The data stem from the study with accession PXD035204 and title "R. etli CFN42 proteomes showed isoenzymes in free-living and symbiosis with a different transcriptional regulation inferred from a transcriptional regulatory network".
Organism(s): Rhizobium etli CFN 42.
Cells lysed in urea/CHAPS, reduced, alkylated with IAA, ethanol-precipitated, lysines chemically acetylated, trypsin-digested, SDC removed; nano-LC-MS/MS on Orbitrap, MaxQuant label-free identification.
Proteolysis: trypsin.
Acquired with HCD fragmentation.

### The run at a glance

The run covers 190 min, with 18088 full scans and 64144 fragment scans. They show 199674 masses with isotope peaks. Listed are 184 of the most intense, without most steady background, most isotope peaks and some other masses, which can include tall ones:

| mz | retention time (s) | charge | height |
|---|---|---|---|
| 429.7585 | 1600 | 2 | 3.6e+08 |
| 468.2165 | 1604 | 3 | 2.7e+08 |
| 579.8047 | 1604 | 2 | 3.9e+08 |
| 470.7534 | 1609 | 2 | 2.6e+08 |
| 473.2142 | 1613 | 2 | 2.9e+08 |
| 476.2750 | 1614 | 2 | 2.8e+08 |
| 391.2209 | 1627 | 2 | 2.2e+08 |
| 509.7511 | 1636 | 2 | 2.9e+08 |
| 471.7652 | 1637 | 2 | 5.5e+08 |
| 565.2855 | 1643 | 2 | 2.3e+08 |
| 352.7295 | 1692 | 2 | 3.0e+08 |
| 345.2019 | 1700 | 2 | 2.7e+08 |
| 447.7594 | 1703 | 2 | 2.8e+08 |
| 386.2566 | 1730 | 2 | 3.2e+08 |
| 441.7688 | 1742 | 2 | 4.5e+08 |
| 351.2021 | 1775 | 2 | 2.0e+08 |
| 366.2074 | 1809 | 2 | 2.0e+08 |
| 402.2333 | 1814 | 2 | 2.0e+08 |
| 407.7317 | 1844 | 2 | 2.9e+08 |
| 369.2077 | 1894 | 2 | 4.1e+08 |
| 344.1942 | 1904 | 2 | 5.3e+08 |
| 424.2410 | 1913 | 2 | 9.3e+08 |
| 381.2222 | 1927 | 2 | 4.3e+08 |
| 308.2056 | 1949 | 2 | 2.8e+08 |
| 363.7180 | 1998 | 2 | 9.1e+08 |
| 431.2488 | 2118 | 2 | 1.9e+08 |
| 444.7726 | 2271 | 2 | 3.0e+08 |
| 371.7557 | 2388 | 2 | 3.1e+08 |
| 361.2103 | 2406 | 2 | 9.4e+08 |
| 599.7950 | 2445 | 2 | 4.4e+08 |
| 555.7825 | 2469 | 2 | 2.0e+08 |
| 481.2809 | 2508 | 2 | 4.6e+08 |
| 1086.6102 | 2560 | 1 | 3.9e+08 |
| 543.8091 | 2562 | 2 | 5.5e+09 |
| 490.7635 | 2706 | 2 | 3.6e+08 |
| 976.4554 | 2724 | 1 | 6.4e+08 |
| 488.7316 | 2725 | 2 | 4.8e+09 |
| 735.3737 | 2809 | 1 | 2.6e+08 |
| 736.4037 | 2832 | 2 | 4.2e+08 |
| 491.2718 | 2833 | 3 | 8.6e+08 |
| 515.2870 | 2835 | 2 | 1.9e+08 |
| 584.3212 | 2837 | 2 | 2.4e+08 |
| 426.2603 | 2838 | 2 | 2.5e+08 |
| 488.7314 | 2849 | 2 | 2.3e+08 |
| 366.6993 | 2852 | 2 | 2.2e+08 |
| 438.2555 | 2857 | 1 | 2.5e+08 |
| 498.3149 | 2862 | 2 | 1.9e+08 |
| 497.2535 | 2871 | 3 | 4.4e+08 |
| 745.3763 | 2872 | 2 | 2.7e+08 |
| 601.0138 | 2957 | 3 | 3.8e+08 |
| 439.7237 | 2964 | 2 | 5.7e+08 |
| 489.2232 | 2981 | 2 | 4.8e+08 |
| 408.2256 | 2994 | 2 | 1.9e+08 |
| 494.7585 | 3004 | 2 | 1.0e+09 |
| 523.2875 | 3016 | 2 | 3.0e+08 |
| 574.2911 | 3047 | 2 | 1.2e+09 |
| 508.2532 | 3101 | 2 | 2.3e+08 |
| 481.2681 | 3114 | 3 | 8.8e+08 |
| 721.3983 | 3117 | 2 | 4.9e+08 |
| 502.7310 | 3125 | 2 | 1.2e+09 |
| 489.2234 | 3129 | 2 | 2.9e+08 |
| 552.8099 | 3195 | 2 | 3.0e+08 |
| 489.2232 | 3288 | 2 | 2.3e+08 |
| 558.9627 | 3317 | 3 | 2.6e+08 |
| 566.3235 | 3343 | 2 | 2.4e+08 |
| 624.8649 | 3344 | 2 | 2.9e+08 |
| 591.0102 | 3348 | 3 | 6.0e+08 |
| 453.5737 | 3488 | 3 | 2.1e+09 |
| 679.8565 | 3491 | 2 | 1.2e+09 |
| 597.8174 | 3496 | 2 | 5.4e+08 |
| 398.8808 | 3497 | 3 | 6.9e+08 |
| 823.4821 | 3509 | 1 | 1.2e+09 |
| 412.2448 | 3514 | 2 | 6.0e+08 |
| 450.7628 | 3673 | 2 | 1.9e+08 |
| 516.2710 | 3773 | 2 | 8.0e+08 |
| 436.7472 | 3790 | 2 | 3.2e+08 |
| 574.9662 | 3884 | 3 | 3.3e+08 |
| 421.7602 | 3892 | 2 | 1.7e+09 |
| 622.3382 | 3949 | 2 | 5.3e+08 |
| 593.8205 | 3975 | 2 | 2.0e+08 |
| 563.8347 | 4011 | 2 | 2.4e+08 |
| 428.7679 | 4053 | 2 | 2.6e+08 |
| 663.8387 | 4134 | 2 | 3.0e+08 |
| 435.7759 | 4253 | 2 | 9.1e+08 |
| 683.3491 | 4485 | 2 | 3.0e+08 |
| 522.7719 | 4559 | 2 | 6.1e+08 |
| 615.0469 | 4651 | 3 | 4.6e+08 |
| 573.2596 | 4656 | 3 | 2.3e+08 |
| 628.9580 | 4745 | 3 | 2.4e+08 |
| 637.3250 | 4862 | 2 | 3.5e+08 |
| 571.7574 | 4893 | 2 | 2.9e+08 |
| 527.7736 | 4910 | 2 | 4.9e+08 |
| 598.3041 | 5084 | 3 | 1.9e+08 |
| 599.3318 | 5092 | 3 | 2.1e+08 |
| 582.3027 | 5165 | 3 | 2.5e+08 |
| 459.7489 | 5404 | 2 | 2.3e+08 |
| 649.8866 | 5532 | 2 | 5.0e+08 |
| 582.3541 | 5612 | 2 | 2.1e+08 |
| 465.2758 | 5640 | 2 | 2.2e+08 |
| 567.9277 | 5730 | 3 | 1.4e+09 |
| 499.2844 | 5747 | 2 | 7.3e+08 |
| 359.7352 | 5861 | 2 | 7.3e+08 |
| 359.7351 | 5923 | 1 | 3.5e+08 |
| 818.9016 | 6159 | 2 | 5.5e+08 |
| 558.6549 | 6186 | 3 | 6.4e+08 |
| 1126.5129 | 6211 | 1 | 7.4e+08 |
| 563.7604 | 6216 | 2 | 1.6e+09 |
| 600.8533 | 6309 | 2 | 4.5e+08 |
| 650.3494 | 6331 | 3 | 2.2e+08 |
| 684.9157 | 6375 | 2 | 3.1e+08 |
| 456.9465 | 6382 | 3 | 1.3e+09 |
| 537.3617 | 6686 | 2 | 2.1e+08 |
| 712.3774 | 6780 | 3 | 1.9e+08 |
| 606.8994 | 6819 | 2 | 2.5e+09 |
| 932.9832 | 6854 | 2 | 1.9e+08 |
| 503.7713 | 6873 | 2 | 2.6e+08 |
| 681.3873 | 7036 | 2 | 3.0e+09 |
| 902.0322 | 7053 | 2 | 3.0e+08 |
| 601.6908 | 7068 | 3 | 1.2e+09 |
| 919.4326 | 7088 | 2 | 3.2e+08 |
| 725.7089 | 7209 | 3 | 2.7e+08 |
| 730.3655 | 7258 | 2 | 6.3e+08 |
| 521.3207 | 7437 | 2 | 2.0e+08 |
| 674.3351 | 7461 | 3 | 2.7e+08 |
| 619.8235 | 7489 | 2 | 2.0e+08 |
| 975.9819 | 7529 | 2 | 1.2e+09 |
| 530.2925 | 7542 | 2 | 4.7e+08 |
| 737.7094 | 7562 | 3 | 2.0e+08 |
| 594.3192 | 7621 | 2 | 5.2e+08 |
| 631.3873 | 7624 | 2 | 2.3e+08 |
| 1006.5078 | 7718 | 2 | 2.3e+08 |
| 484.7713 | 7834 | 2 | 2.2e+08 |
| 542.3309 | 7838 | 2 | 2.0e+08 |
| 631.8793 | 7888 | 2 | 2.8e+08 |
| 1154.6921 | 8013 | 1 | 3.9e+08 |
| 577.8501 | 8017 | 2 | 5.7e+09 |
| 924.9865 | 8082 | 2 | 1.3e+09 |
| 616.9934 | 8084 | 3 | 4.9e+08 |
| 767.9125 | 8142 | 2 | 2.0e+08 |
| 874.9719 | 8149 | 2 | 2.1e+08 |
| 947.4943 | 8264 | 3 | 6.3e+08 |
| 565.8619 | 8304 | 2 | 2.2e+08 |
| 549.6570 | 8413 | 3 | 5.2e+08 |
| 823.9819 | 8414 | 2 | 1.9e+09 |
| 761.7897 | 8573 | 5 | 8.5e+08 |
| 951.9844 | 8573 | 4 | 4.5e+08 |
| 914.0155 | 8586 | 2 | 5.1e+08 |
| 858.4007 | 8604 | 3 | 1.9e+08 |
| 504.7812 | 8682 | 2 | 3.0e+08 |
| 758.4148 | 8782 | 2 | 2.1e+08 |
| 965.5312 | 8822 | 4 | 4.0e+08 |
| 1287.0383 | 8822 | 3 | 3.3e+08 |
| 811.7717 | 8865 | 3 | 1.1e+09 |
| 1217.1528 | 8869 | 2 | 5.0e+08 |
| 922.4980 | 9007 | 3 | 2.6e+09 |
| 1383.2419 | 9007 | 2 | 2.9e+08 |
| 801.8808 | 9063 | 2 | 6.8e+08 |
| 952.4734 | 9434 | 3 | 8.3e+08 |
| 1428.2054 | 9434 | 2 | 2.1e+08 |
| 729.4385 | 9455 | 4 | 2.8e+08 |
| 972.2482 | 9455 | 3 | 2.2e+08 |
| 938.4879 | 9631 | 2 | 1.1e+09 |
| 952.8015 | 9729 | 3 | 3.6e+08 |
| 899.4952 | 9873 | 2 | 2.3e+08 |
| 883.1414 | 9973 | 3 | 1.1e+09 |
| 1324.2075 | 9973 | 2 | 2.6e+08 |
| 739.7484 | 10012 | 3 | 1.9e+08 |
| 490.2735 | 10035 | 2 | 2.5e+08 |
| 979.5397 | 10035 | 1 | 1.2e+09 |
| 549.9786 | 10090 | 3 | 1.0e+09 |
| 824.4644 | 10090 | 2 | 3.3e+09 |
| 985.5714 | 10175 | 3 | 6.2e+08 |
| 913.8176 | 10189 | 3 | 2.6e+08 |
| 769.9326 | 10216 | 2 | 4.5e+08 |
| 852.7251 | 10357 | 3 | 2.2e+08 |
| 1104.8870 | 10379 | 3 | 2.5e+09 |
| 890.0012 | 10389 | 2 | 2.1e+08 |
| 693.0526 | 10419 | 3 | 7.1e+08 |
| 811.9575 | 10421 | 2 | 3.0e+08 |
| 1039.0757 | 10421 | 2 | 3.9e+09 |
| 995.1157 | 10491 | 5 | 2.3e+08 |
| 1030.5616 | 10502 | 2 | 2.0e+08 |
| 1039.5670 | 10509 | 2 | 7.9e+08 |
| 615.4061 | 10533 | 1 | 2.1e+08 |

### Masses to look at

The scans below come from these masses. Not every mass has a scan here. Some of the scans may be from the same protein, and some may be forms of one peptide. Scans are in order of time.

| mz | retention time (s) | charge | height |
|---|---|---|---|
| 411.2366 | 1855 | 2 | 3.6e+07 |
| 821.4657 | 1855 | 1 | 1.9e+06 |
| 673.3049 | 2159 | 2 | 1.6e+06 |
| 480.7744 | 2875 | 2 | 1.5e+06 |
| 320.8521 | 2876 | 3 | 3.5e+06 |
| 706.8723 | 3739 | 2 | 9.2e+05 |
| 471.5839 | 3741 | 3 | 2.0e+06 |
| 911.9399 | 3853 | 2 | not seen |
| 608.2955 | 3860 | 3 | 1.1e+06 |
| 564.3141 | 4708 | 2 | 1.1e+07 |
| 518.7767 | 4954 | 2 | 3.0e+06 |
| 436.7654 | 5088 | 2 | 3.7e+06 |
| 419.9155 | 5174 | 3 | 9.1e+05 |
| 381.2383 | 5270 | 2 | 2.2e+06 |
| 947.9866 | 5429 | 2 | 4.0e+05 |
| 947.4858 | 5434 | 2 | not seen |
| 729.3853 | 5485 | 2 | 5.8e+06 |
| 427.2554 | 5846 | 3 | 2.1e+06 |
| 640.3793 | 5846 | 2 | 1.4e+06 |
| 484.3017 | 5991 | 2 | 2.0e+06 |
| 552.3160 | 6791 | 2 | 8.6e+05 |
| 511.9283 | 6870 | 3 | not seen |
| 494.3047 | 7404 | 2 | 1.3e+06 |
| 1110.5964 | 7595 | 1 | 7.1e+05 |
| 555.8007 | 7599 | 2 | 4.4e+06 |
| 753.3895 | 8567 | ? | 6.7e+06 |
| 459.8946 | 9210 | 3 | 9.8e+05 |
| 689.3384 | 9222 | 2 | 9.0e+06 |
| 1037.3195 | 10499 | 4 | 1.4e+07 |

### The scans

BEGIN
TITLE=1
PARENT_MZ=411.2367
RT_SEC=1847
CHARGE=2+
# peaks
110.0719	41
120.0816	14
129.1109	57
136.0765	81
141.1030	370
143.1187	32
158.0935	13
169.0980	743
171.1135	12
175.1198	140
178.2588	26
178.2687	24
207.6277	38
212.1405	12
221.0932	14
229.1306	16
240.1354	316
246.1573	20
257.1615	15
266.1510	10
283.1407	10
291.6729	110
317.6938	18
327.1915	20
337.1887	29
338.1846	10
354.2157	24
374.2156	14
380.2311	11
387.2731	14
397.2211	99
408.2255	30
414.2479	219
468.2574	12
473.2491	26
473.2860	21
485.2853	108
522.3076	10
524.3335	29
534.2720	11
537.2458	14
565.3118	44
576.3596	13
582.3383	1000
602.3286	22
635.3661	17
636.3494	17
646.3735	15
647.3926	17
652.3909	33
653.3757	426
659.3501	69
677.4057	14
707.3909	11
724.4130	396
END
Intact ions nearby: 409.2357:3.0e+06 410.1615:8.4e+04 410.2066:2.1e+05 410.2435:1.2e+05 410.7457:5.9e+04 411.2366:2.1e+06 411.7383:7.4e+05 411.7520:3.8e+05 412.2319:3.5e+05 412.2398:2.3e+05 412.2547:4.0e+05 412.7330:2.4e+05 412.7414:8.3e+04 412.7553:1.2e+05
Matched peaks:
a2 141.10
y1-NH3 158.09
b2 169.10
y1 175.12
y4²⁺ 207.63
a3 212.14
y2-NH3 229.13
b3 240.14
y2 246.16
PAP internal 266.15
y6²⁺ 291.67
y7²⁺ 327.19
b4 337.19
a5 380.23
y4-NH3 397.22
b5 408.23
y4 414.25
y5-NH3 468.26
y5 485.29
y6-NH3 565.31
y6 582.34
y7-NH3 636.35
y7 653.38
y8-NH3 707.39
y8 724.41
ID: PAAPAPAAR
Confidence: 0.90
Other possibilities: nothing close

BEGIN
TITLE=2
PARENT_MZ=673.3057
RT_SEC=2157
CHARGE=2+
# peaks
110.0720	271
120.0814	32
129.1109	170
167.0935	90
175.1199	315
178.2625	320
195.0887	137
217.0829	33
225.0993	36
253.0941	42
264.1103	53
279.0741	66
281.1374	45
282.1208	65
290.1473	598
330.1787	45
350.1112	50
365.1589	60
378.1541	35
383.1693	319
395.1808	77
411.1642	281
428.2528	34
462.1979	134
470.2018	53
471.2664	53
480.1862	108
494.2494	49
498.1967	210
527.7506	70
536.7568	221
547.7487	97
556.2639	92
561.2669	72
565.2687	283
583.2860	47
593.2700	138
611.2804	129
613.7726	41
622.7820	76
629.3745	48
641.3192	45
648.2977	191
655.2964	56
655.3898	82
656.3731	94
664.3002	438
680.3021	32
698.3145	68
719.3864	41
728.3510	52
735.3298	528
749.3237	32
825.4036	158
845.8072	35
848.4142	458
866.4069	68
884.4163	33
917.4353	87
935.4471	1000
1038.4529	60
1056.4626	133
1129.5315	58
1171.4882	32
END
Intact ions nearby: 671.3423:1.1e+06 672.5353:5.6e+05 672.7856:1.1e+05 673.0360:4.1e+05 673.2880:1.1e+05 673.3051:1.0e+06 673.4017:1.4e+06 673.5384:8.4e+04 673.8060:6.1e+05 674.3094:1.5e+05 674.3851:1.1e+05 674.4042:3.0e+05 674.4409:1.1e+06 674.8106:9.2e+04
Matched peaks:
immonium H 110.07
GH-CO internal 167.09
y1 175.12
GH internal 195.09
b2 217.08
HS internal 225.10
GHS-H2O internal 264.11
GHS internal 282.12
y2 290.15
a4 383.17
b4 411.16
y4 462.20
a5 470.20
b5-H2O 480.19
b5 498.20
y10-H2O²⁺ 527.75
y10²⁺ 536.76
y11-H2O²⁺ 556.26
y5 561.27
y11²⁺ 565.27
a6 583.29
b6-H2O 593.27
b6 611.28
y12-H2O²⁺ 613.77
y12²⁺ 622.78
y6 648.30
parent-H2O²⁺ 664.30
b7-H2O 680.30
b7 698.31
y7 735.33
y8 848.41
b9-H2O 866.41
b9 884.42
y9-H2O 917.44
y9 935.45
b11-H2O 1038.45
b11 1056.46
y11 1129.53
b12 1171.49
ID: TDGHSLSSVGDDR
Confidence: 0.99
Other possibilities: nothing close
From: Probable transcriptional regulator protein, LacI family (RHE_CH03150, Q2K5H0)

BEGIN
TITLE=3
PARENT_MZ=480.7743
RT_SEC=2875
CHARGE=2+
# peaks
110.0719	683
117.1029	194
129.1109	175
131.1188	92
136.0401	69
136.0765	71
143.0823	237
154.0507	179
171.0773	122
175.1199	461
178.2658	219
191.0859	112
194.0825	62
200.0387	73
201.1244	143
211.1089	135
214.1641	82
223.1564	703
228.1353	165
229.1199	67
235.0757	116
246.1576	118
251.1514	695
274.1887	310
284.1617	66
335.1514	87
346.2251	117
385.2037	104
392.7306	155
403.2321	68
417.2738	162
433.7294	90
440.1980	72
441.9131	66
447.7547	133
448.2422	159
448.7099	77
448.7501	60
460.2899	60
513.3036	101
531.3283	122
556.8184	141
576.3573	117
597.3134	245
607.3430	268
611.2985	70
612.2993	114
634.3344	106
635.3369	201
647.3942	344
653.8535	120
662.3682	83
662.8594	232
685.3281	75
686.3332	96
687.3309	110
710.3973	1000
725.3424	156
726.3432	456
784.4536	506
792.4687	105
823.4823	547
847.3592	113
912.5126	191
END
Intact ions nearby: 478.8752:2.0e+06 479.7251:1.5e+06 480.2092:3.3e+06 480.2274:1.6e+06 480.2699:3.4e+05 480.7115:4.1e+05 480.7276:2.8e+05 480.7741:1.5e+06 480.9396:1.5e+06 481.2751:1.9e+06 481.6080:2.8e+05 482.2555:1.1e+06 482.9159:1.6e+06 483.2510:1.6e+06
Matched peaks:
immonium H 110.07
y1 175.12
a2 223.16
b2 251.15
b3-H2O 346.23
y5 597.31
y6 710.40
y7 823.48
ID: HLLDLGHR
Confidence: 0.98
Other possibilities: nothing close
From: Probable transcriptional regulator protein, LacI family (RHE_CH03150, Q2K5H0)

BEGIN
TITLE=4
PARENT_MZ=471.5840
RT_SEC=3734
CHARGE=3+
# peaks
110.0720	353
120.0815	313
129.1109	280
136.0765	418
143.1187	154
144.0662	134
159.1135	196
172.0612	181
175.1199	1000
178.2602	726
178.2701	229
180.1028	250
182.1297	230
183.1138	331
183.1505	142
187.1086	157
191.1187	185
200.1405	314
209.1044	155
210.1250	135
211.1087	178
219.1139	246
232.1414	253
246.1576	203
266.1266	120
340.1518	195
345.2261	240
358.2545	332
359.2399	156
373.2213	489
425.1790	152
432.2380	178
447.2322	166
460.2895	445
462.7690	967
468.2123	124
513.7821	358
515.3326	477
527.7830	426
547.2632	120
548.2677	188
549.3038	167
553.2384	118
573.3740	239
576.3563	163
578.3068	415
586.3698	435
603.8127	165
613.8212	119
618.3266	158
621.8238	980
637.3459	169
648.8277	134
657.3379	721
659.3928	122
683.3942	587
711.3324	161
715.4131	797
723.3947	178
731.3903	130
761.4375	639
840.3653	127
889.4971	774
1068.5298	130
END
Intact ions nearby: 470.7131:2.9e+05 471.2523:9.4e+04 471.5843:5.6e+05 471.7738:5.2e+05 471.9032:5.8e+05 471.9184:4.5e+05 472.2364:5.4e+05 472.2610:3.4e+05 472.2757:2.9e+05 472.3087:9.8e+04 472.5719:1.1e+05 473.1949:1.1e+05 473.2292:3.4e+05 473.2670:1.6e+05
Matched peaks:
immonium H 110.07
a2 159.11
y1 175.12
b2 187.11
y3 359.24
SEAH internal 425.18
y4 460.29
y9²⁺ 513.78
y10²⁺ 549.30
y5 573.37
y11²⁺ 613.82
y12-NH3²⁺ 648.83
y12²⁺ 657.34
y7 761.44
b8 840.37
y8 889.50
ID: VSEAHQGMLTAIR
Confidence: 0.99
Other possibilities: nothing close
From: Hypothetical conserved protein (RHE_CH03626, Q2K455)

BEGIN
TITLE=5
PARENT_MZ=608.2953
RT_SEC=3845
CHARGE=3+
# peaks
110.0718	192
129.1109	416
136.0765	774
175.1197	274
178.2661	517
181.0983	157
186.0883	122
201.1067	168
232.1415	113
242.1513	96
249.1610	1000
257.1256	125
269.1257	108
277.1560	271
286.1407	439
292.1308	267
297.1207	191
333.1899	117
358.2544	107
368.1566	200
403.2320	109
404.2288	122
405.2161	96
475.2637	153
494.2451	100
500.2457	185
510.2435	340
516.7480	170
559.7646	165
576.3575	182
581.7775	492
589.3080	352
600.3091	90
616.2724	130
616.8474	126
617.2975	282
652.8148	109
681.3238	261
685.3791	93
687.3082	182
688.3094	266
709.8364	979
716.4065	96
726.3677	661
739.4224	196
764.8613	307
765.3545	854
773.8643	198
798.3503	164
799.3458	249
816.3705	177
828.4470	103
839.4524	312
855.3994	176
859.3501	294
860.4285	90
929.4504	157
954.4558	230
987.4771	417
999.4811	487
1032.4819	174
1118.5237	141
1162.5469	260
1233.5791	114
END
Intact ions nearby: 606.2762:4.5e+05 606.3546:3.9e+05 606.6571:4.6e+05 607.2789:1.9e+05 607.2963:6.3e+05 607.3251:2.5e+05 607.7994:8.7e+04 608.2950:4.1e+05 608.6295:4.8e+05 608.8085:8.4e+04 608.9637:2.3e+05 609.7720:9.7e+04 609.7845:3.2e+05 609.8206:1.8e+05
Matched peaks:
immonium H 110.07
immonium Y 136.08
y1 175.12
QG internal 186.09
y2 232.14
a2 249.16
NAA internal 257.13
b2 277.16
YQ internal 292.13
y3 333.19
y4 404.23
b3 405.22
y5 475.26
y9²⁺ 500.25
y10²⁺ 581.78
y6 589.31
y11²⁺ 617.30
y12²⁺ 652.81
y13²⁺ 681.32
y14²⁺ 709.84
y7 726.37
y15-H2O²⁺ 764.86
y15-NH3²⁺ 765.35
y15²⁺ 773.86
b16-NH3²⁺ 816.37
y8 839.45
y16²⁺ 855.40
y9 999.48
y10 1162.55
y11 1233.58
ID: IYQGGAAYC(+57.02)IHNAATGR
Confidence: 0.99
Other possibilities: nothing close
From: 2,4-dienoyl-CoA reductase (NADPH) protein (stcD, Q2JYN9)

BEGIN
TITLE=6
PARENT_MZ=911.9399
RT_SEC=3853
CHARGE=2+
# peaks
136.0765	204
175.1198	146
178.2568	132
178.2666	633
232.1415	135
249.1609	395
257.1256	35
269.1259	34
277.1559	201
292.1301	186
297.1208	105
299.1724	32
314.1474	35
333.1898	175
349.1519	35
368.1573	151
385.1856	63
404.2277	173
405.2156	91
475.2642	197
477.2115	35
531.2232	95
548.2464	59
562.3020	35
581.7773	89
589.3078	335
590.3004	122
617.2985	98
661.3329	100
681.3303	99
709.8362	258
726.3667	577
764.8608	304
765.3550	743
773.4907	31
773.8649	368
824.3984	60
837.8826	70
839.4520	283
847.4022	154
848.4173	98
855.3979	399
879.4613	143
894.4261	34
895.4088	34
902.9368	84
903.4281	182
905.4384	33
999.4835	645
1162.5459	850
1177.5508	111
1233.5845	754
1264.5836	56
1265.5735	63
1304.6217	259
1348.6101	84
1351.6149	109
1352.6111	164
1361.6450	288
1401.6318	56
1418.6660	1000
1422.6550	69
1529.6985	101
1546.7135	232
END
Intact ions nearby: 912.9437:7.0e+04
Same neutral mass as scan 5, at another charge and at about the same time. Recurring here: that scan's y10, y10²⁺, y11, y11²⁺, y13²⁺, y14²⁺, y15²⁺ and y16²⁺.
Matched peaks:
immonium Y 136.08
y1 175.12
y2 232.14
a2 249.16
NAA internal 257.13
b2 277.16
YQ internal 292.13
QGGA internal 314.15
y3 333.19
YQG internal 349.15
y4 404.23
b3 405.22
y5 475.26
a6 562.30
y10²⁺ 581.78
y6 589.31
b6 590.30
y11²⁺ 617.30
b7 661.33
y13²⁺ 681.33
y14²⁺ 709.84
y7 726.37
y15-H2O²⁺ 764.86
y15-NH3²⁺ 765.36
y15²⁺ 773.86
b8 824.40
y8 839.45
y16²⁺ 855.40
parent-H2O²⁺ 902.94
parent-NH3²⁺ 903.43
y9 999.48
y10 1162.55
y11 1233.58
y12 1304.62
b12 1348.61
y13 1361.65
b13-H2O 1401.63
y14 1418.67
y15-NH3 1529.70
y15 1546.71
ID: IYQGGAAYC(+57.02)IHNAATGR
Confidence: 0.99
Other possibilities: nothing close
From: 2,4-dienoyl-CoA reductase (NADPH) protein (stcD, Q2JYN9)

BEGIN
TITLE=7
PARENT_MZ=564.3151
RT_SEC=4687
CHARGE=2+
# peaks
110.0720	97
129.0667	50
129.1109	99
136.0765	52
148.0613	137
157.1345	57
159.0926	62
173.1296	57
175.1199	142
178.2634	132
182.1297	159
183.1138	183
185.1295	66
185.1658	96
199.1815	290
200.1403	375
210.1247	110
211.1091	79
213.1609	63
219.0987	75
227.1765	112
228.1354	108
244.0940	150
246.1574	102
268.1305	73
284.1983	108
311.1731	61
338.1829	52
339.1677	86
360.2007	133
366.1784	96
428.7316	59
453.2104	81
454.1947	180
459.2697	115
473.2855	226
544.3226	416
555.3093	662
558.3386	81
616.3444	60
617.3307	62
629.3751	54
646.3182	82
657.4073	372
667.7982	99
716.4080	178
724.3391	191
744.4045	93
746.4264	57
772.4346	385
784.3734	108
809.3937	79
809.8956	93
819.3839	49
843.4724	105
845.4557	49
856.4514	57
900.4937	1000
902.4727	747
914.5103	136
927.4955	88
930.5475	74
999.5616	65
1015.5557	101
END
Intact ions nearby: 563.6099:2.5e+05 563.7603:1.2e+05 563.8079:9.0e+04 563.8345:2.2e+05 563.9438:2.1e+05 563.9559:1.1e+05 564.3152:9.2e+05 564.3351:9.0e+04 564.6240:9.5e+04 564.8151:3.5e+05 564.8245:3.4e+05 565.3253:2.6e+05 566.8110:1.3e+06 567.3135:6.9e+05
Matched peaks:
GA internal 129.07
LA-CO internal 157.13
y1 175.12
LA internal 185.13
a2 200.14
b2-H2O 210.12
b2-NH3 211.11
b2 228.14
GAD internal 244.09
y2 246.16
b3-NH3 268.13
b4-H2O 338.18
b4-NH3 339.17
y3 360.20
b5-H2O 453.21
b5-NH3 454.19
y4 473.29
y5 544.32
parent-H2O²⁺ 555.31
y6 657.41
y7 772.43
y8 843.47
y9 900.49
y10 999.56
ID: QVGADLALNAR
Confidence: 0.99
Other possibilities: nothing close
From: alcohol dehydrogenase (adhA2, Q2K1F3)

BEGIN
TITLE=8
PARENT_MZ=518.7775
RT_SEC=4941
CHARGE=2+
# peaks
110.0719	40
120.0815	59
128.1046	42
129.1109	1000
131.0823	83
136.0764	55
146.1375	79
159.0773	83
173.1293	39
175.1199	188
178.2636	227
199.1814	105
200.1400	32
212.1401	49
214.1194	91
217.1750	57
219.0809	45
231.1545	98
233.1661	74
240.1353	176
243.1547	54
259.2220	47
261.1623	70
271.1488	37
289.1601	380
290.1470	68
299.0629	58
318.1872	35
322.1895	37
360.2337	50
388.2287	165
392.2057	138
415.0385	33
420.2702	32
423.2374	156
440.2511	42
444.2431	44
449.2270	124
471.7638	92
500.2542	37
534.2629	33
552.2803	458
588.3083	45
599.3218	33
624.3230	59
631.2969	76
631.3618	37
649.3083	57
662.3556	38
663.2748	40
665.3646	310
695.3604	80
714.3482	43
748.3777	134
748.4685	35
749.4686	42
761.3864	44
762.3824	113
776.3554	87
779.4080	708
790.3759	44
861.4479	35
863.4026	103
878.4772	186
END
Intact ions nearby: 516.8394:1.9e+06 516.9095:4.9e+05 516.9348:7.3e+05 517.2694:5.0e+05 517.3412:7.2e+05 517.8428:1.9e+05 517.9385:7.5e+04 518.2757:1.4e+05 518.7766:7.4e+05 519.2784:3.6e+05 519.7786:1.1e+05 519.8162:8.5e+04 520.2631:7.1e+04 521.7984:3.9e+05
Matched peaks:
immonium F 120.08
a2 131.08
b2 159.08
y1 175.12
b3-H2O 240.14
y2 322.19
y3 423.24
y4 552.28
y5 665.36
y6-NH3 762.38
y6 779.41
y7-NH3 861.45
y7 878.48
ID: GTVNIETFR
Confidence: 0.99
Other possibilities: nothing close
From: Hypothetical conserved protein (RHE_PF00176, Q2JZB9)

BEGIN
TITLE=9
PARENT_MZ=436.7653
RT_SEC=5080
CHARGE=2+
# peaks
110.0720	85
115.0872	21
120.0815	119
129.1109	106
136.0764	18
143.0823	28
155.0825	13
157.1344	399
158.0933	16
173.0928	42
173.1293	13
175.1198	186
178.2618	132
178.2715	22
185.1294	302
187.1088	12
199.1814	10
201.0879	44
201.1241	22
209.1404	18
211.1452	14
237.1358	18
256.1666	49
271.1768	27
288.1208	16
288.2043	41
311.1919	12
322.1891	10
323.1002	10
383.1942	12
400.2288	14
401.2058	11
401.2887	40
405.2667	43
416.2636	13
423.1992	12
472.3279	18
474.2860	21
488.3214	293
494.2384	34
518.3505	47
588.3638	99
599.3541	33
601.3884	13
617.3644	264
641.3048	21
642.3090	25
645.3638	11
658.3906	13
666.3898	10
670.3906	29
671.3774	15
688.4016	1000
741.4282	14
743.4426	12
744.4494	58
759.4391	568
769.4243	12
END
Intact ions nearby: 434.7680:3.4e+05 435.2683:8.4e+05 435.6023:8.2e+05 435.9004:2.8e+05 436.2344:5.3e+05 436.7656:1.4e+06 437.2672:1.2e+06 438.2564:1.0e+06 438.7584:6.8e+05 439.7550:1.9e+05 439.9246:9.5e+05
Matched peaks:
AA-CO internal 115.09
AA internal 143.08
a2 157.13
y1-NH3 158.09
AE-CO internal 173.09
SL-CO internal 173.13
y1 175.12
b2 185.13
AE internal 201.09
SL internal 201.12
b3 256.17
y2-NH3 271.18
AES internal 288.12
y2 288.20
AESL internal 401.21
y3 401.29
y4 488.32
y5-H2O 599.35
y5 617.36
y6-H2O 670.39
y6-NH3 671.38
y6 688.40
y7-H2O 741.43
y7 759.44
ID: LAAESLLR
Confidence: 0.99
Other possibilities: nothing close
From: Probable transcriptional regulator protein, LacI family (RHE_CH03150, Q2K5H0)

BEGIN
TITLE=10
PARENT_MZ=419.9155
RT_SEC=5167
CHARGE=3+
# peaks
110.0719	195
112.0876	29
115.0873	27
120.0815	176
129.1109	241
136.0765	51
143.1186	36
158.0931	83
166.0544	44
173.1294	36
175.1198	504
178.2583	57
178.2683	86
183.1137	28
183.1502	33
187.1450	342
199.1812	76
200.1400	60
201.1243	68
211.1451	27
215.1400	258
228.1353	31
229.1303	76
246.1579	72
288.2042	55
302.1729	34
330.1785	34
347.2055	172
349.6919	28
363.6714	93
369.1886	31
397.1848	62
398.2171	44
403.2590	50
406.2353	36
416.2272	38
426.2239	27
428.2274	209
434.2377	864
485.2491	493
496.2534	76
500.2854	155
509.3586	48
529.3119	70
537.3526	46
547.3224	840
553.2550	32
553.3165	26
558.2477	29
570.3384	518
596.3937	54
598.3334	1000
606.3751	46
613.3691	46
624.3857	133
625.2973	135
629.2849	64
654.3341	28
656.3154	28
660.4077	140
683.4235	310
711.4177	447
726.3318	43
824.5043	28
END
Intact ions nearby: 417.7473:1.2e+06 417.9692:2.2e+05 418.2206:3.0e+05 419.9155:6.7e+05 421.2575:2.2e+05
Matched peaks:
immonium R-NH3 112.09
y1-NH3 158.09
LS-CO internal 173.13
y1 175.12
LS-H2O internal 183.11
LS internal 201.12
y2-NH3 229.13
y2 246.16
LST internal 302.17
y3-NH3 330.18
y3 347.21
y4-H2O 416.23
b4 428.23
y4 434.24
b5 485.25
y5-H2O 529.31
y5 547.32
a6 570.34
b6 598.33
y6 660.41
a7 683.42
b7 711.42
b8 824.50
ID: RGVDGLILSTAR
Confidence: 0.99
Other possibilities: nothing close
From: Probable transcriptional regulator protein, LacI family (RHE_CH03150, Q2K5H0)

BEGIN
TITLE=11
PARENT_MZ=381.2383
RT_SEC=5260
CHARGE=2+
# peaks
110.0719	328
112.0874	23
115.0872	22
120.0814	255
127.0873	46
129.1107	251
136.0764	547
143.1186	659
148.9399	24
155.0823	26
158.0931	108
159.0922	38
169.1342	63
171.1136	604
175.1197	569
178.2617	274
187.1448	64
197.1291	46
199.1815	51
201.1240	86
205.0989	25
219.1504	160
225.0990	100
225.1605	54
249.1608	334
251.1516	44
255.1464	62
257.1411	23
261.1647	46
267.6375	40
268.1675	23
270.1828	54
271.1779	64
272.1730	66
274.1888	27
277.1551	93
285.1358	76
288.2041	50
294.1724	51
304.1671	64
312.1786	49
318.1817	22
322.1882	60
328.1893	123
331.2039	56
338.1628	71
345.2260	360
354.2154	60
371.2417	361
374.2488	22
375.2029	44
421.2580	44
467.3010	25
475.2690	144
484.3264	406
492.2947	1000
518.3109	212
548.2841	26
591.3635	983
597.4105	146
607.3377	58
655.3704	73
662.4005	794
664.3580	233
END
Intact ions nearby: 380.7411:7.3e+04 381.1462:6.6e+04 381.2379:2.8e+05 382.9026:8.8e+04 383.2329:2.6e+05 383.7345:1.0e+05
Matched peaks:
immonium R-NH3 112.09
immonium F 120.08
a2 143.12
y1-NH3 158.09
b2 171.11
y1 175.12
FG internal 205.10
b3 270.18
y2-NH3 271.18
y2 288.20
VFG internal 304.17
AVF internal 318.18
y3 345.23
AVFG internal 375.20
y4-NH3 475.27
y4 492.29
y5 591.36
y6 662.40
ID: VAVFGIR
Confidence: 0.99
Other possibilities: nothing close
From: Hypothetical conserved protein (RHE_PF00176, Q2JZB9)

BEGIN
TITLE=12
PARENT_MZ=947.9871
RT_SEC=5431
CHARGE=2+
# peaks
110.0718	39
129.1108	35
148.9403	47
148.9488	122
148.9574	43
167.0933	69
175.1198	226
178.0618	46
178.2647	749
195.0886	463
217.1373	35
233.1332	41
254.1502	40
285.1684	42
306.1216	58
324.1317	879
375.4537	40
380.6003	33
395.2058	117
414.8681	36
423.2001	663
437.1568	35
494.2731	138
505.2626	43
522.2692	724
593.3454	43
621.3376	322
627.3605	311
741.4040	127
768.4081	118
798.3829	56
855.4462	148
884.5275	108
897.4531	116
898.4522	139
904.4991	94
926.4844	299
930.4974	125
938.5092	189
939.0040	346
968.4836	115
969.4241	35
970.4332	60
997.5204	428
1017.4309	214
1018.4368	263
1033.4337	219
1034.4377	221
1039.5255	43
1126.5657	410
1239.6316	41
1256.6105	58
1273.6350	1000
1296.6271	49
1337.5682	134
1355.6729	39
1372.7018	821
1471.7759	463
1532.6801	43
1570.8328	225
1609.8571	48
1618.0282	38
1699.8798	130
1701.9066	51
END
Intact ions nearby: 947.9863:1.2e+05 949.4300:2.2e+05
Matched peaks:
immonium H 110.07
a2 167.09
y1 175.12
b2 195.09
b3-H2O 306.12
b3 324.13
a4 395.21
b4 423.20
a5 494.27
b5 522.27
a6 593.35
b6 621.34
y6 627.36
y7 741.40
b7 768.41
y8 855.45
b8 897.45
b8 isotope 898.45
y9 926.48
b9 968.48
y10 997.52
b10 1039.53
y11 1126.57
y12-NH3 1256.61
y12 1273.64
y13-NH3 1355.67
y13 1372.70
y14 1471.78
y15 1570.83
y16 1699.88
ID: GHEVVVFEAANNPGGQIR via the M+1 peak
Confidence: 0.99
Other possibilities: nothing close
From: 2,4-dienoyl-CoA reductase (NADPH) protein (stcD, Q2JYN9)

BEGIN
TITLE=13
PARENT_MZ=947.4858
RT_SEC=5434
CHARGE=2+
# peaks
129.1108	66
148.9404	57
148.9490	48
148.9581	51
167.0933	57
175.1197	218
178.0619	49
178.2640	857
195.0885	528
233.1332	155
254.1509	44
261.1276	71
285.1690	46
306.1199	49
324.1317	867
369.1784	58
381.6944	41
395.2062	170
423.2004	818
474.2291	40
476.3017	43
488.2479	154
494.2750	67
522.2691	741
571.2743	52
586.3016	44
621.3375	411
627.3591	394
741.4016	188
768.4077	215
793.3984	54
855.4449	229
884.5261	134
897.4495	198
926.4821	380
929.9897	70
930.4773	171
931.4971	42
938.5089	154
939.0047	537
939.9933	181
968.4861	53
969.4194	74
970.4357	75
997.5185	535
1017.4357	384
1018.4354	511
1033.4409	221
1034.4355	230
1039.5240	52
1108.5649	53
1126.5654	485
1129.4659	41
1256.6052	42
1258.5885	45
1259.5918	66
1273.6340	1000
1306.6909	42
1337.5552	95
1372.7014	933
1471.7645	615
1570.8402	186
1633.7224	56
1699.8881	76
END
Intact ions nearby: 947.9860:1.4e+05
Matched peaks:
a2 167.09
y1 175.12
b2 195.09
b3-H2O 306.12
b3 324.13
a4 395.21
b4 423.20
a5 494.28
b5 522.27
b6 621.34
y6 627.36
y7 741.40
b7 768.41
y8 855.44
b8 897.45
y9 926.48
b9 968.49
y10 997.52
b10 1039.52
y11 1126.57
y12-NH3 1256.61
y12 1273.63
y13 1372.70
y14 1471.76
y15 1570.84
y16 1699.89
ID: GHEVVVFEAANNPGGQIR
Confidence: 0.99
Other possibilities: nothing close
From: 2,4-dienoyl-CoA reductase (NADPH) protein (stcD, Q2JYN9)

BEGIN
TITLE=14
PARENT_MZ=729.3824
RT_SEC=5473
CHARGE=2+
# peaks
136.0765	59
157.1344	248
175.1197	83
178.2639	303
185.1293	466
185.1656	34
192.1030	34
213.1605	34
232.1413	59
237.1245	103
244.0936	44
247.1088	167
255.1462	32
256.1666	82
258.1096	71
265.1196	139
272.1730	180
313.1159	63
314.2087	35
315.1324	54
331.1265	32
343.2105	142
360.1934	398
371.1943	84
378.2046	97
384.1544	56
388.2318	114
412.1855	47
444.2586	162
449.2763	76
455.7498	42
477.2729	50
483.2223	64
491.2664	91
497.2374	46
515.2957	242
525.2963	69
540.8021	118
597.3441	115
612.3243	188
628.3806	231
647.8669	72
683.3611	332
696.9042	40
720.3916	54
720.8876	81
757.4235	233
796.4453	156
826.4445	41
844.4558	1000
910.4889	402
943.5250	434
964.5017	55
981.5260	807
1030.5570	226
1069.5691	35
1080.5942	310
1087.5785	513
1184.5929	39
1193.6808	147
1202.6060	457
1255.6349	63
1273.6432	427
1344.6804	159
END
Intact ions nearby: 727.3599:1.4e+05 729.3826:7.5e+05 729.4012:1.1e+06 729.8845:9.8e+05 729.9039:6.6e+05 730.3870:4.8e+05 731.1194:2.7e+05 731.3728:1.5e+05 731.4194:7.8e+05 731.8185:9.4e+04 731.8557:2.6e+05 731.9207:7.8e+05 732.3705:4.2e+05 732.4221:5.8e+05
Matched peaks:
a2 157.13
y1 175.12
b2 185.13
ADG internal 244.09
y2-NH3 255.15
b3 256.17
AAD internal 258.11
y2 272.17
AADG internal 315.13
ADGS internal 331.13
y3 343.21
b4 371.19
y4 444.26
b6-H2O 497.24
y5 515.30
y6 628.38
y7 757.42
y8-H2O 826.44
y8 844.46
y9 943.53
y10 1030.56
y11-H2O 1069.57
y11 1087.58
y12-H2O 1184.59
y12 1202.61
y13-H2O 1255.63
y13 1273.64
y14 1344.68
ID: IAADGSVSELATAPR
Confidence: 0.99
Other possibilities: nothing close
From: Hypothetical conserved protein (RHE_CH03626, Q2K455)
Likely co-fragmented peptide: YTLVANLASHGVGR, charge 2, m/z 729.40; its peaks: y2 232.14, b2 265.12, b3 378.20, y4 388.23, b4 477.27, y6 612.32, y7 683.36, y8 796.45, y9 910.49, y10 981.53, y11 1080.59, y12 1193.68

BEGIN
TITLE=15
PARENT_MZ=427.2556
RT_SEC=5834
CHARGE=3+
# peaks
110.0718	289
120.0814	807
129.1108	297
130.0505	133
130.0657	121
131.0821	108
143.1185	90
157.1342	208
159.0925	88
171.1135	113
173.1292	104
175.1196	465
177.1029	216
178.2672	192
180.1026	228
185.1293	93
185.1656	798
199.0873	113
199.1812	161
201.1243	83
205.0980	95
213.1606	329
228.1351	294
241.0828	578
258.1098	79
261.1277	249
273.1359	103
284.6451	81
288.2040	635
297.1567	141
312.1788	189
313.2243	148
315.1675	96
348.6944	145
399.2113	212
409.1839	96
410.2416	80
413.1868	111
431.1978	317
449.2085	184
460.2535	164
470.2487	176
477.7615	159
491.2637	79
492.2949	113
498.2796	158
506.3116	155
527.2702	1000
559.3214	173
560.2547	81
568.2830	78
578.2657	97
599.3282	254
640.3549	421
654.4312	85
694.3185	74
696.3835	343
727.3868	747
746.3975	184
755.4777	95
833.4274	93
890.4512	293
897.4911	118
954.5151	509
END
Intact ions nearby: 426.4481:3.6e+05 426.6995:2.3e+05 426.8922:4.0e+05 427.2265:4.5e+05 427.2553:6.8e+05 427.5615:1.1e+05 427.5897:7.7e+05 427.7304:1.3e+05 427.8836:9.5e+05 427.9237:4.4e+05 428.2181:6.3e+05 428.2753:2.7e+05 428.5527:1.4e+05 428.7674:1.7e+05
Matched peaks:
immonium H 110.07
y1 175.12
a2 185.17
b2 213.16
IGG internal 228.14
y2 312.18
GGLS internal 315.17
y4 470.25
y10²⁺ 477.76
y5 527.27
y6 640.35
y7 727.39
y9 897.49
y10 954.52
ID: VLIGGLSLGGTHR
Confidence: 0.99
Other possibilities: nothing close
From: Hypothetical conserved protein (RHE_PF00176, Q2JZB9)
Likely co-fragmented peptide: LAGFGSFTVSHR, charge 3, m/z 426.89; its peaks: b2 185.13, y3 399.21, y4 498.28, y5 599.33, y6 746.40, y7 833.43, y8 890.45

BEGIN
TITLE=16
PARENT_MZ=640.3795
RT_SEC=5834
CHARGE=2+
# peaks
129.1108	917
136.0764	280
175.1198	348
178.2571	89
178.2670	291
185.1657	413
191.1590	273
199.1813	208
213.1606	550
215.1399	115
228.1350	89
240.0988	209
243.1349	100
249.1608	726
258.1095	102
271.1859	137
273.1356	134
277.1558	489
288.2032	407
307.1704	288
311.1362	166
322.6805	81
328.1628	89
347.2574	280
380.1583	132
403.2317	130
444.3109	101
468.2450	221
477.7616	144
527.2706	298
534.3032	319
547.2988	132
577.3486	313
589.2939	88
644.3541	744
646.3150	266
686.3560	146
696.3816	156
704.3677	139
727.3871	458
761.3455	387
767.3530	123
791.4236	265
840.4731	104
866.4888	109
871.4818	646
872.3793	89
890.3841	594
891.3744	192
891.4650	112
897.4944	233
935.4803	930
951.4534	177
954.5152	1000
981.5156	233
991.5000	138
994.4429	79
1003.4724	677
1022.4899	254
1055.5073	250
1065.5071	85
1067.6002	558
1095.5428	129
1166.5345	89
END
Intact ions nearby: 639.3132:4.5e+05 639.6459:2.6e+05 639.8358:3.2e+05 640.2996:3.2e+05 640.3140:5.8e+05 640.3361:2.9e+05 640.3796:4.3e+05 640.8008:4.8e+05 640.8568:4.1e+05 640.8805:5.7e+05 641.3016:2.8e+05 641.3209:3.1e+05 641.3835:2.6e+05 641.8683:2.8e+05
Same neutral mass as scan 15, at another charge and at about the same time. Shared peaks include that scan's b2, y1, y5, y7, y9, y10 and y10²⁺.
Matched peaks:
y1 175.12
a2 185.17
b2 213.16
IGG internal 228.14
y10²⁺ 477.76
y5 527.27
y11²⁺ 534.30
y7 727.39
y8 840.47
y9 897.49
y10 954.52
y11 1067.60
ID: VLIGGLSLGGTHR
Confidence: 0.99
Other possibilities: nothing close
From: Hypothetical conserved protein (RHE_PF00176, Q2JZB9)

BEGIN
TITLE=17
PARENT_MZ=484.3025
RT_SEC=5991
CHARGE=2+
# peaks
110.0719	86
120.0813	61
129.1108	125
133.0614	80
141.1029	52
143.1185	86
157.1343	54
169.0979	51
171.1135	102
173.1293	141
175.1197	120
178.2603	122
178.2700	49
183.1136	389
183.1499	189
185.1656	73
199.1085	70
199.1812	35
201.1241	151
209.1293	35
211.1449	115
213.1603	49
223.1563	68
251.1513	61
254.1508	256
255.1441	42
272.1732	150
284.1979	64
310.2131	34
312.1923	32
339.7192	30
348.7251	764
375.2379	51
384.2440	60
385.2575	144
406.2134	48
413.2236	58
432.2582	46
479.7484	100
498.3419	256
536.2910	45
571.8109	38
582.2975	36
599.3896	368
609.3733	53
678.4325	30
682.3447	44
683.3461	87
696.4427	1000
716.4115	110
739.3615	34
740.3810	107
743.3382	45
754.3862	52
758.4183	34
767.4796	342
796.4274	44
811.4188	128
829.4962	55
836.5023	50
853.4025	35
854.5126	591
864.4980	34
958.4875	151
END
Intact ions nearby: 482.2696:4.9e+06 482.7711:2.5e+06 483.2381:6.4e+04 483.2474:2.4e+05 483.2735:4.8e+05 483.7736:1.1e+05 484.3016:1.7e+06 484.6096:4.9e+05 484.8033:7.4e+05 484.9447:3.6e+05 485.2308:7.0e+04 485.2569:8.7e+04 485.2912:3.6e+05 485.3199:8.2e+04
Matched peaks:
AP-CO internal 141.10
AP internal 169.10
PT-CO internal 171.11
a2 173.13
y1 175.12
b2-H2O 183.11
IP-CO internal 183.15
PT internal 199.11
b2 201.12
IP internal 211.14
b3-H2O 254.15
y2-NH3 255.14
y2 272.17
PTL internal 312.19
y6-H2O²⁺ 339.72
y6²⁺ 348.73
y7-H2O²⁺ 375.24
y7²⁺ 384.24
y3 385.26
y4 498.34
y5 599.39
y6-H2O 678.43
y7 767.48
y8-H2O 836.50
y8 854.51
ID: ISAPTLIPR
Confidence: 0.99
Other possibilities: nothing close
From: Probable transcriptional regulator protein, LacI family (RHE_CH03150, Q2K5H0)

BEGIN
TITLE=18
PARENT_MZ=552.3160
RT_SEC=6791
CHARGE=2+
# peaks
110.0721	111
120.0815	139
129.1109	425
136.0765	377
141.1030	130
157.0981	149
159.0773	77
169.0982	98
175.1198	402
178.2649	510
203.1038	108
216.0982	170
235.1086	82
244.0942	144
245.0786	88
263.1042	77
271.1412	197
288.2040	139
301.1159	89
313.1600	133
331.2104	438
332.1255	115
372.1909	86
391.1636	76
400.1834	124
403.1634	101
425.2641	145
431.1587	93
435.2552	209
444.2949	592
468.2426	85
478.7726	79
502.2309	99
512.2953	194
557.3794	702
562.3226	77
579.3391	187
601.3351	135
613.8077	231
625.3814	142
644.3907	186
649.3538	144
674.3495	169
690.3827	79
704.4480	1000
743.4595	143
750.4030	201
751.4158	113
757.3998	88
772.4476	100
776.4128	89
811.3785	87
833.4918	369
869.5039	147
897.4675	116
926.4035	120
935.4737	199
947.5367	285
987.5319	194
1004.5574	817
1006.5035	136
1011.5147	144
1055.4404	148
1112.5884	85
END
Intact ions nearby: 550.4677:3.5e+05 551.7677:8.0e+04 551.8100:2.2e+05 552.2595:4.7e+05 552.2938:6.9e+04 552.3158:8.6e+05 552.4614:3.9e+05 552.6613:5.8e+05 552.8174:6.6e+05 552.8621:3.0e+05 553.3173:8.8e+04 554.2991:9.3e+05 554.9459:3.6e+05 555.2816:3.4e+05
Matched peaks:
immonium F 120.08
b2 157.10
y1 175.12
NE-CO internal 216.10
NE internal 244.09
b3 271.14
GNE internal 301.12
y3 331.21
a4 372.19
NEF internal 391.16
b4 400.18
y4 444.29
y5 557.38
y6 704.45
y7 833.49
y8 947.54
y9-NH3 987.53
y9 1004.56
ID: VGNEFILGVR
Confidence: 0.99
Other possibilities: nothing close
From: 2,4-dienoyl-CoA reductase (NADPH) protein (stcD, Q2JYN9)

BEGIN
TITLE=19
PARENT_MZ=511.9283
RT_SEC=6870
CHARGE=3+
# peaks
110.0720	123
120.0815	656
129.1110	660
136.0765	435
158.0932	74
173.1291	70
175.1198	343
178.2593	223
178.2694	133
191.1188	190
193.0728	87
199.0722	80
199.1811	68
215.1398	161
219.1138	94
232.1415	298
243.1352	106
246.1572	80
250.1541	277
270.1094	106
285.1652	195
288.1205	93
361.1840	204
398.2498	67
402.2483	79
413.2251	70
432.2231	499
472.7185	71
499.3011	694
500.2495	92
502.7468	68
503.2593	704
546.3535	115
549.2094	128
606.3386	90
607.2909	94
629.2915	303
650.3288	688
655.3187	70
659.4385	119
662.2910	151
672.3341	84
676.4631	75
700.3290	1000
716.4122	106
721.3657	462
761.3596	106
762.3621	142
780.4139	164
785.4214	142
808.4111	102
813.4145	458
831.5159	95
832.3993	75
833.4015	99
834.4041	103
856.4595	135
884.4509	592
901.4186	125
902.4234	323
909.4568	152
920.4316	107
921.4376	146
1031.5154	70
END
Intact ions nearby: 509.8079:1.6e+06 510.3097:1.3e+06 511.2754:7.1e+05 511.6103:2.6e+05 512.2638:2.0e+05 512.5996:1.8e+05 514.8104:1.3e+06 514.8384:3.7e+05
Matched peaks:
immonium F 120.08
y1-NH3 158.09
y1 175.12
AF-CO internal 191.12
AF internal 219.11
y2 232.14
y3 361.18
y4 432.22
b4 500.25
y5 503.26
b5 629.29
y6 650.33
a6 672.33
b6 700.33
y7 721.37
a7 785.42
b7 813.41
a8 856.46
b8 884.45
b9 1031.52
ID: RDLDEALAFAAEGR
Confidence: 0.99
Other possibilities: nothing close
From: alcohol dehydrogenase (adhA2, Q2K1F3)

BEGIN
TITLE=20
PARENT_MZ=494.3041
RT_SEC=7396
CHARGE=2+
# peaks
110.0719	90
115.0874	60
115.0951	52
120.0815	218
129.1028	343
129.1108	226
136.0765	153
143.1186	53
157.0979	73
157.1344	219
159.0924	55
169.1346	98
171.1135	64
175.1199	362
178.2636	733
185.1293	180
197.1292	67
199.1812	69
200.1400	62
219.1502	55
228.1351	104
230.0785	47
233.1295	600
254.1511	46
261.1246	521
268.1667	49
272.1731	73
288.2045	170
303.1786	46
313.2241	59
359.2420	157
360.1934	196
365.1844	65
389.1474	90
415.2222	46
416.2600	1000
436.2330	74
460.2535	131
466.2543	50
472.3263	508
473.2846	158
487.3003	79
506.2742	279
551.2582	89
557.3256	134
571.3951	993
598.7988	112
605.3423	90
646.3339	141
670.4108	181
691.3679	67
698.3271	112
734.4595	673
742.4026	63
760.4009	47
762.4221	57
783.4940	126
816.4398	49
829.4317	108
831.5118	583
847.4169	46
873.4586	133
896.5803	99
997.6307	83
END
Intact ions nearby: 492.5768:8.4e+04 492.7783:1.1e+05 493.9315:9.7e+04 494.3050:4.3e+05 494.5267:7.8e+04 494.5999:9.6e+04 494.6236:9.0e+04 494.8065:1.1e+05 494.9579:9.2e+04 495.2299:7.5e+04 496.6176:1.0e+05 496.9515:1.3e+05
Matched peaks:
a2 129.10
immonium Y 136.08
b2 157.10
LA-CO internal 157.13
VP-CO internal 169.13
y1 175.12
LA internal 185.13
VP internal 197.13
PY-CO internal 233.13
b3 254.15
PY internal 261.12
y2 288.20
y3 359.24
VPY internal 360.19
y7²⁺ 416.26
y4 472.33
y5 571.40
y6 734.46
y7 831.51
ID: GVPYVLALR
Confidence: 0.99
Other possibilities: nothing close
From: Probable transcriptional regulator protein, LacI family (RHE_CH03150, Q2K5H0)
Likely co-fragmented peptide: LGGLWGLDR, charge 2, m/z 493.78; its peaks: b2 171.11, b3 228.14, y4 460.25, y5 646.33, y7 816.44, y8 873.46

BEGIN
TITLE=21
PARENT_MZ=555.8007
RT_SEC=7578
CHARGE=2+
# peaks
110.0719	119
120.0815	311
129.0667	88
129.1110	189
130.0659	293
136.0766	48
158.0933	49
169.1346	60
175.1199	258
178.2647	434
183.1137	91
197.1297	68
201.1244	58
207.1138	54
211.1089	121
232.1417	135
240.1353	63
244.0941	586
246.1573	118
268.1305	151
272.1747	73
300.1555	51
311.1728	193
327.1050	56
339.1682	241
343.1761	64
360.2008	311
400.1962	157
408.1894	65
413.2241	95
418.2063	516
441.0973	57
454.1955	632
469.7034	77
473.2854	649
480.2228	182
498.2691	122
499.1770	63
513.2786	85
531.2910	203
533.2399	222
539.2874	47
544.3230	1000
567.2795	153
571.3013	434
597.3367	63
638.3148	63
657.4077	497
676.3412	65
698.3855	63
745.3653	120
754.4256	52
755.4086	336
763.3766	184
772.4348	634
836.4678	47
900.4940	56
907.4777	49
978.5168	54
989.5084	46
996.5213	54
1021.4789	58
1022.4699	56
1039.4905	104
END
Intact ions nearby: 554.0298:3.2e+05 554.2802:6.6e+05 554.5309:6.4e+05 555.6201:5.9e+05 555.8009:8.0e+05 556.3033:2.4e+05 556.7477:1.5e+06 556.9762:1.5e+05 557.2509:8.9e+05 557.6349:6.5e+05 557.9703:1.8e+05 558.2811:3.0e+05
Compared with scan 7, the neutral mass is about 17.03 Da lighter. The peaks in common include that scan's y1, y2, y3, y4, y5, y6, y7 and y9. Shifted by that mass: scan 7's b2 to 211.11.
Matched peaks:
GA internal 129.07
y1-NH3 158.09
y1 175.12
a2 183.11
b2 211.11
a3 240.14
GAD internal 244.09
y2 246.16
b3 268.13
ADL internal 300.16
a4 311.17
b4 339.17
y3-NH3 343.18
y3 360.20
b5 454.20
y4 473.29
a6 539.29
y5 544.32
b6 567.28
b7 638.31
y6 657.41
y7-H2O 754.43
y7-NH3 755.41
y7 772.43
y9 900.49
ID: (-17.03)-QVGADLALNAR
Confidence: 0.99
Other possibilities: nothing close
From: alcohol dehydrogenase (adhA2, Q2K1F3)

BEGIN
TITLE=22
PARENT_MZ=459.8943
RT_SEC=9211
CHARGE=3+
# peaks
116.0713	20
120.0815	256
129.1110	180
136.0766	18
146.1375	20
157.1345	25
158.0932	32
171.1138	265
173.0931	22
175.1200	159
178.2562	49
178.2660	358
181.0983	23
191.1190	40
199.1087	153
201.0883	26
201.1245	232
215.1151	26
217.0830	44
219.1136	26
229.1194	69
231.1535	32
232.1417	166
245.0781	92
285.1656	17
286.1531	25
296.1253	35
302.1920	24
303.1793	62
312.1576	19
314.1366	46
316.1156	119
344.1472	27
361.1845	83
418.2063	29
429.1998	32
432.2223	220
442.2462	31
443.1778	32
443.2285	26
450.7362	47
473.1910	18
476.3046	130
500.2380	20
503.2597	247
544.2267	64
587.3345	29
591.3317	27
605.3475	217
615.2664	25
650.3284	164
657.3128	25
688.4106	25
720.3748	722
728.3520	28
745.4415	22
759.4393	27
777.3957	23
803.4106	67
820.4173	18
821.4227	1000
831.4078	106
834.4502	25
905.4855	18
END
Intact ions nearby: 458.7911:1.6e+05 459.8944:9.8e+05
Compared with scan 19, the neutral mass is about 156.10 Da lighter. Recurring here: scan 19's y1, y2, y3, y4, y5 and y6. Shifted by that mass: that scan's b4 to 344.15 (b3 here), b5 to 473.19 (b4 here), b6 to 544.23 (b5 here), b7 to 657.31 (b6 here), b8 to 728.35 (b7 here).
Matched peaks:
immonium F 120.08
y1-NH3 158.09
y1 175.12
y3²⁺ 181.10
a2 201.12
y2-NH3 215.12
b2 229.12
y2 232.14
DEA internal 316.12
b3 344.15
y3 361.18
LDEA internal 429.20
y4 432.22
b4 473.19
y5 503.26
b5 544.23
y6 650.33
b6 657.31
b7 728.35
y8 834.45
y9 905.49
ID: DLDEALAFAAEGR
Confidence: 0.99
Other possibilities: nothing close
From: alcohol dehydrogenase (adhA2, Q2K1F3)

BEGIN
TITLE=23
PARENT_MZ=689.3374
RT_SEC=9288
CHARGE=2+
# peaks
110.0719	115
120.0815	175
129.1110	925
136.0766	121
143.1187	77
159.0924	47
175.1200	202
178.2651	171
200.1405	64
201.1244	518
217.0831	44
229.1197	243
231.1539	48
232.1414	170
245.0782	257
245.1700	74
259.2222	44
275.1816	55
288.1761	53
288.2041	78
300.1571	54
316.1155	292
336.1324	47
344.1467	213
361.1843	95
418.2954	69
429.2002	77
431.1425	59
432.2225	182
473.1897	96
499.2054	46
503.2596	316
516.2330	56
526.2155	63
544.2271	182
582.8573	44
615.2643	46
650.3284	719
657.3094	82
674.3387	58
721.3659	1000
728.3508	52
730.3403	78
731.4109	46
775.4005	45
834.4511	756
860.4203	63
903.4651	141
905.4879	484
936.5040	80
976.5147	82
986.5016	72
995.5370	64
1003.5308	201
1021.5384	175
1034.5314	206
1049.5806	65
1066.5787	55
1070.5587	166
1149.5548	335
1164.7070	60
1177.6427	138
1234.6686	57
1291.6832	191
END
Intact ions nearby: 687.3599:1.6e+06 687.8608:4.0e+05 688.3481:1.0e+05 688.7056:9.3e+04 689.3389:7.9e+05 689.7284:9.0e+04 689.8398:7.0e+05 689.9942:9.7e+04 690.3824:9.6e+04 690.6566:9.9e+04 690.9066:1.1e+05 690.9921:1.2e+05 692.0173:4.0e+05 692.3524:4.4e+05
Same neutral mass as scan 22, at another charge. The peaks in common include that scan's y1, y2, y3, y4, y5, y6, y8 and y9.
Matched peaks:
immonium F 120.08
y1 175.12
a2 201.12
DE-CO internal 217.08
b2 229.12
y2 232.14
DE internal 245.08
DEA internal 316.12
b3 344.15
y3 361.18
LDEA internal 429.20
y4 432.22
b4 473.19
y5 503.26
a5 516.23
b5-H2O 526.22
b5 544.23
y6 650.33
b6 657.31
y7 721.37
b7 728.35
y8 834.45
y9 905.49
y10 1034.53
y11 1149.55
ID: DLDEALAFAAEGR
Confidence: 0.99
Other possibilities: nothing close
From: alcohol dehydrogenase (adhA2, Q2K1F3)

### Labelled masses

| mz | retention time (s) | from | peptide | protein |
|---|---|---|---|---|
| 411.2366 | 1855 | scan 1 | PAAPAPAAR | - |
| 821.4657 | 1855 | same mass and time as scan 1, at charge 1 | PAAPAPAAR | - |
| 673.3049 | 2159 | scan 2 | TDGHSLSSVGDDR | Probable transcriptional regulator protein, LacI family (Q2K5H0) |
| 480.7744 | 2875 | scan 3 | HLLDLGHR | Probable transcriptional regulator protein, LacI family (Q2K5H0) |
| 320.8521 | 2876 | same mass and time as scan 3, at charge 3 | HLLDLGHR | Probable transcriptional regulator protein, LacI family (Q2K5H0) |
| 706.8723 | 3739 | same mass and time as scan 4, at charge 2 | VSEAHQGMLTAIR | Hypothetical conserved protein (Q2K455) |
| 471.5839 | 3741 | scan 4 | VSEAHQGMLTAIR | Hypothetical conserved protein (Q2K455) |
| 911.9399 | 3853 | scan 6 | IYQGGAAYC(+57.02)IHNAATGR | stcD |
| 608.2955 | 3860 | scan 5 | IYQGGAAYC(+57.02)IHNAATGR | stcD |
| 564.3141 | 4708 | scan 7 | QVGADLALNAR | adhA2 |
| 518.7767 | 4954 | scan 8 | GTVNIETFR | Hypothetical conserved protein (Q2JZB9) |
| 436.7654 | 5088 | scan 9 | LAAESLLR | Probable transcriptional regulator protein, LacI family (Q2K5H0) |
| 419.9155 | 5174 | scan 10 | RGVDGLILSTAR | Probable transcriptional regulator protein, LacI family (Q2K5H0) |
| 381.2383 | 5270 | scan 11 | VAVFGIR | Hypothetical conserved protein (Q2JZB9) |
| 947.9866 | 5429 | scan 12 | GHEVVVFEAANNPGGQIR via the M+1 peak | stcD |
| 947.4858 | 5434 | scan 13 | GHEVVVFEAANNPGGQIR | stcD |
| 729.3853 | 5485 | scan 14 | IAADGSVSELATAPR | Hypothetical conserved protein (Q2K455) |
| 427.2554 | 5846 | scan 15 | VLIGGLSLGGTHR | Hypothetical conserved protein (Q2JZB9) |
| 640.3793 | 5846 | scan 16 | VLIGGLSLGGTHR | Hypothetical conserved protein (Q2JZB9) |
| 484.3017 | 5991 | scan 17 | ISAPTLIPR | Probable transcriptional regulator protein, LacI family (Q2K5H0) |
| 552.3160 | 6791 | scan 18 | VGNEFILGVR | stcD |
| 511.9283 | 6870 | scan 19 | RDLDEALAFAAEGR | adhA2 |
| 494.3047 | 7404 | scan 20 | GVPYVLALR | Probable transcriptional regulator protein, LacI family (Q2K5H0) |
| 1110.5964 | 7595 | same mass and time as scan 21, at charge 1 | (-17.03)-QVGADLALNAR | adhA2 |
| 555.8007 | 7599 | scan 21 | (-17.03)-QVGADLALNAR | adhA2 |
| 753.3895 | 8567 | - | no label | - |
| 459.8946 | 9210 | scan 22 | DLDEALAFAAEGR | adhA2 |
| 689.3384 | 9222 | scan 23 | DLDEALAFAAEGR | adhA2 |
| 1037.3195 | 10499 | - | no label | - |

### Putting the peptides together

- Scans 2, 3, 9, 10, 17 and 20: 6 peptides of Probable transcriptional regulator protein, LacI family (RHE_CH03150, Q2K5H0). These scans cover residues 119-138, 151-172, 181-188 and 327-335 of its 342 residues.
- Scans 4 and 14: 2 peptides of Hypothetical conserved protein (RHE_CH03626, Q2K455). These scans cover residues 41-53 and 72-86 of its 329 residues.
- Scans 5, 6, 12, 13 and 18: 3 peptides of 2,4-dienoyl-CoA reductase (NADPH) protein (stcD, Q2JYN9). These scans cover residues 211-220, 355-371 and 408-425 of its 678 residues.
- Scans 7, 19, 21, 22 and 23: 3 peptides of alcohol dehydrogenase (adhA2, Q2K1F3). These scans cover residues 206-216 and 291-304 of its 352 residues.
- Scans 8, 11, 15 and 16: 3 peptides of Hypothetical conserved protein (RHE_PF00176, Q2JZB9). These scans cover residues 158-164, 197-209 and 244-252 of its 366 residues.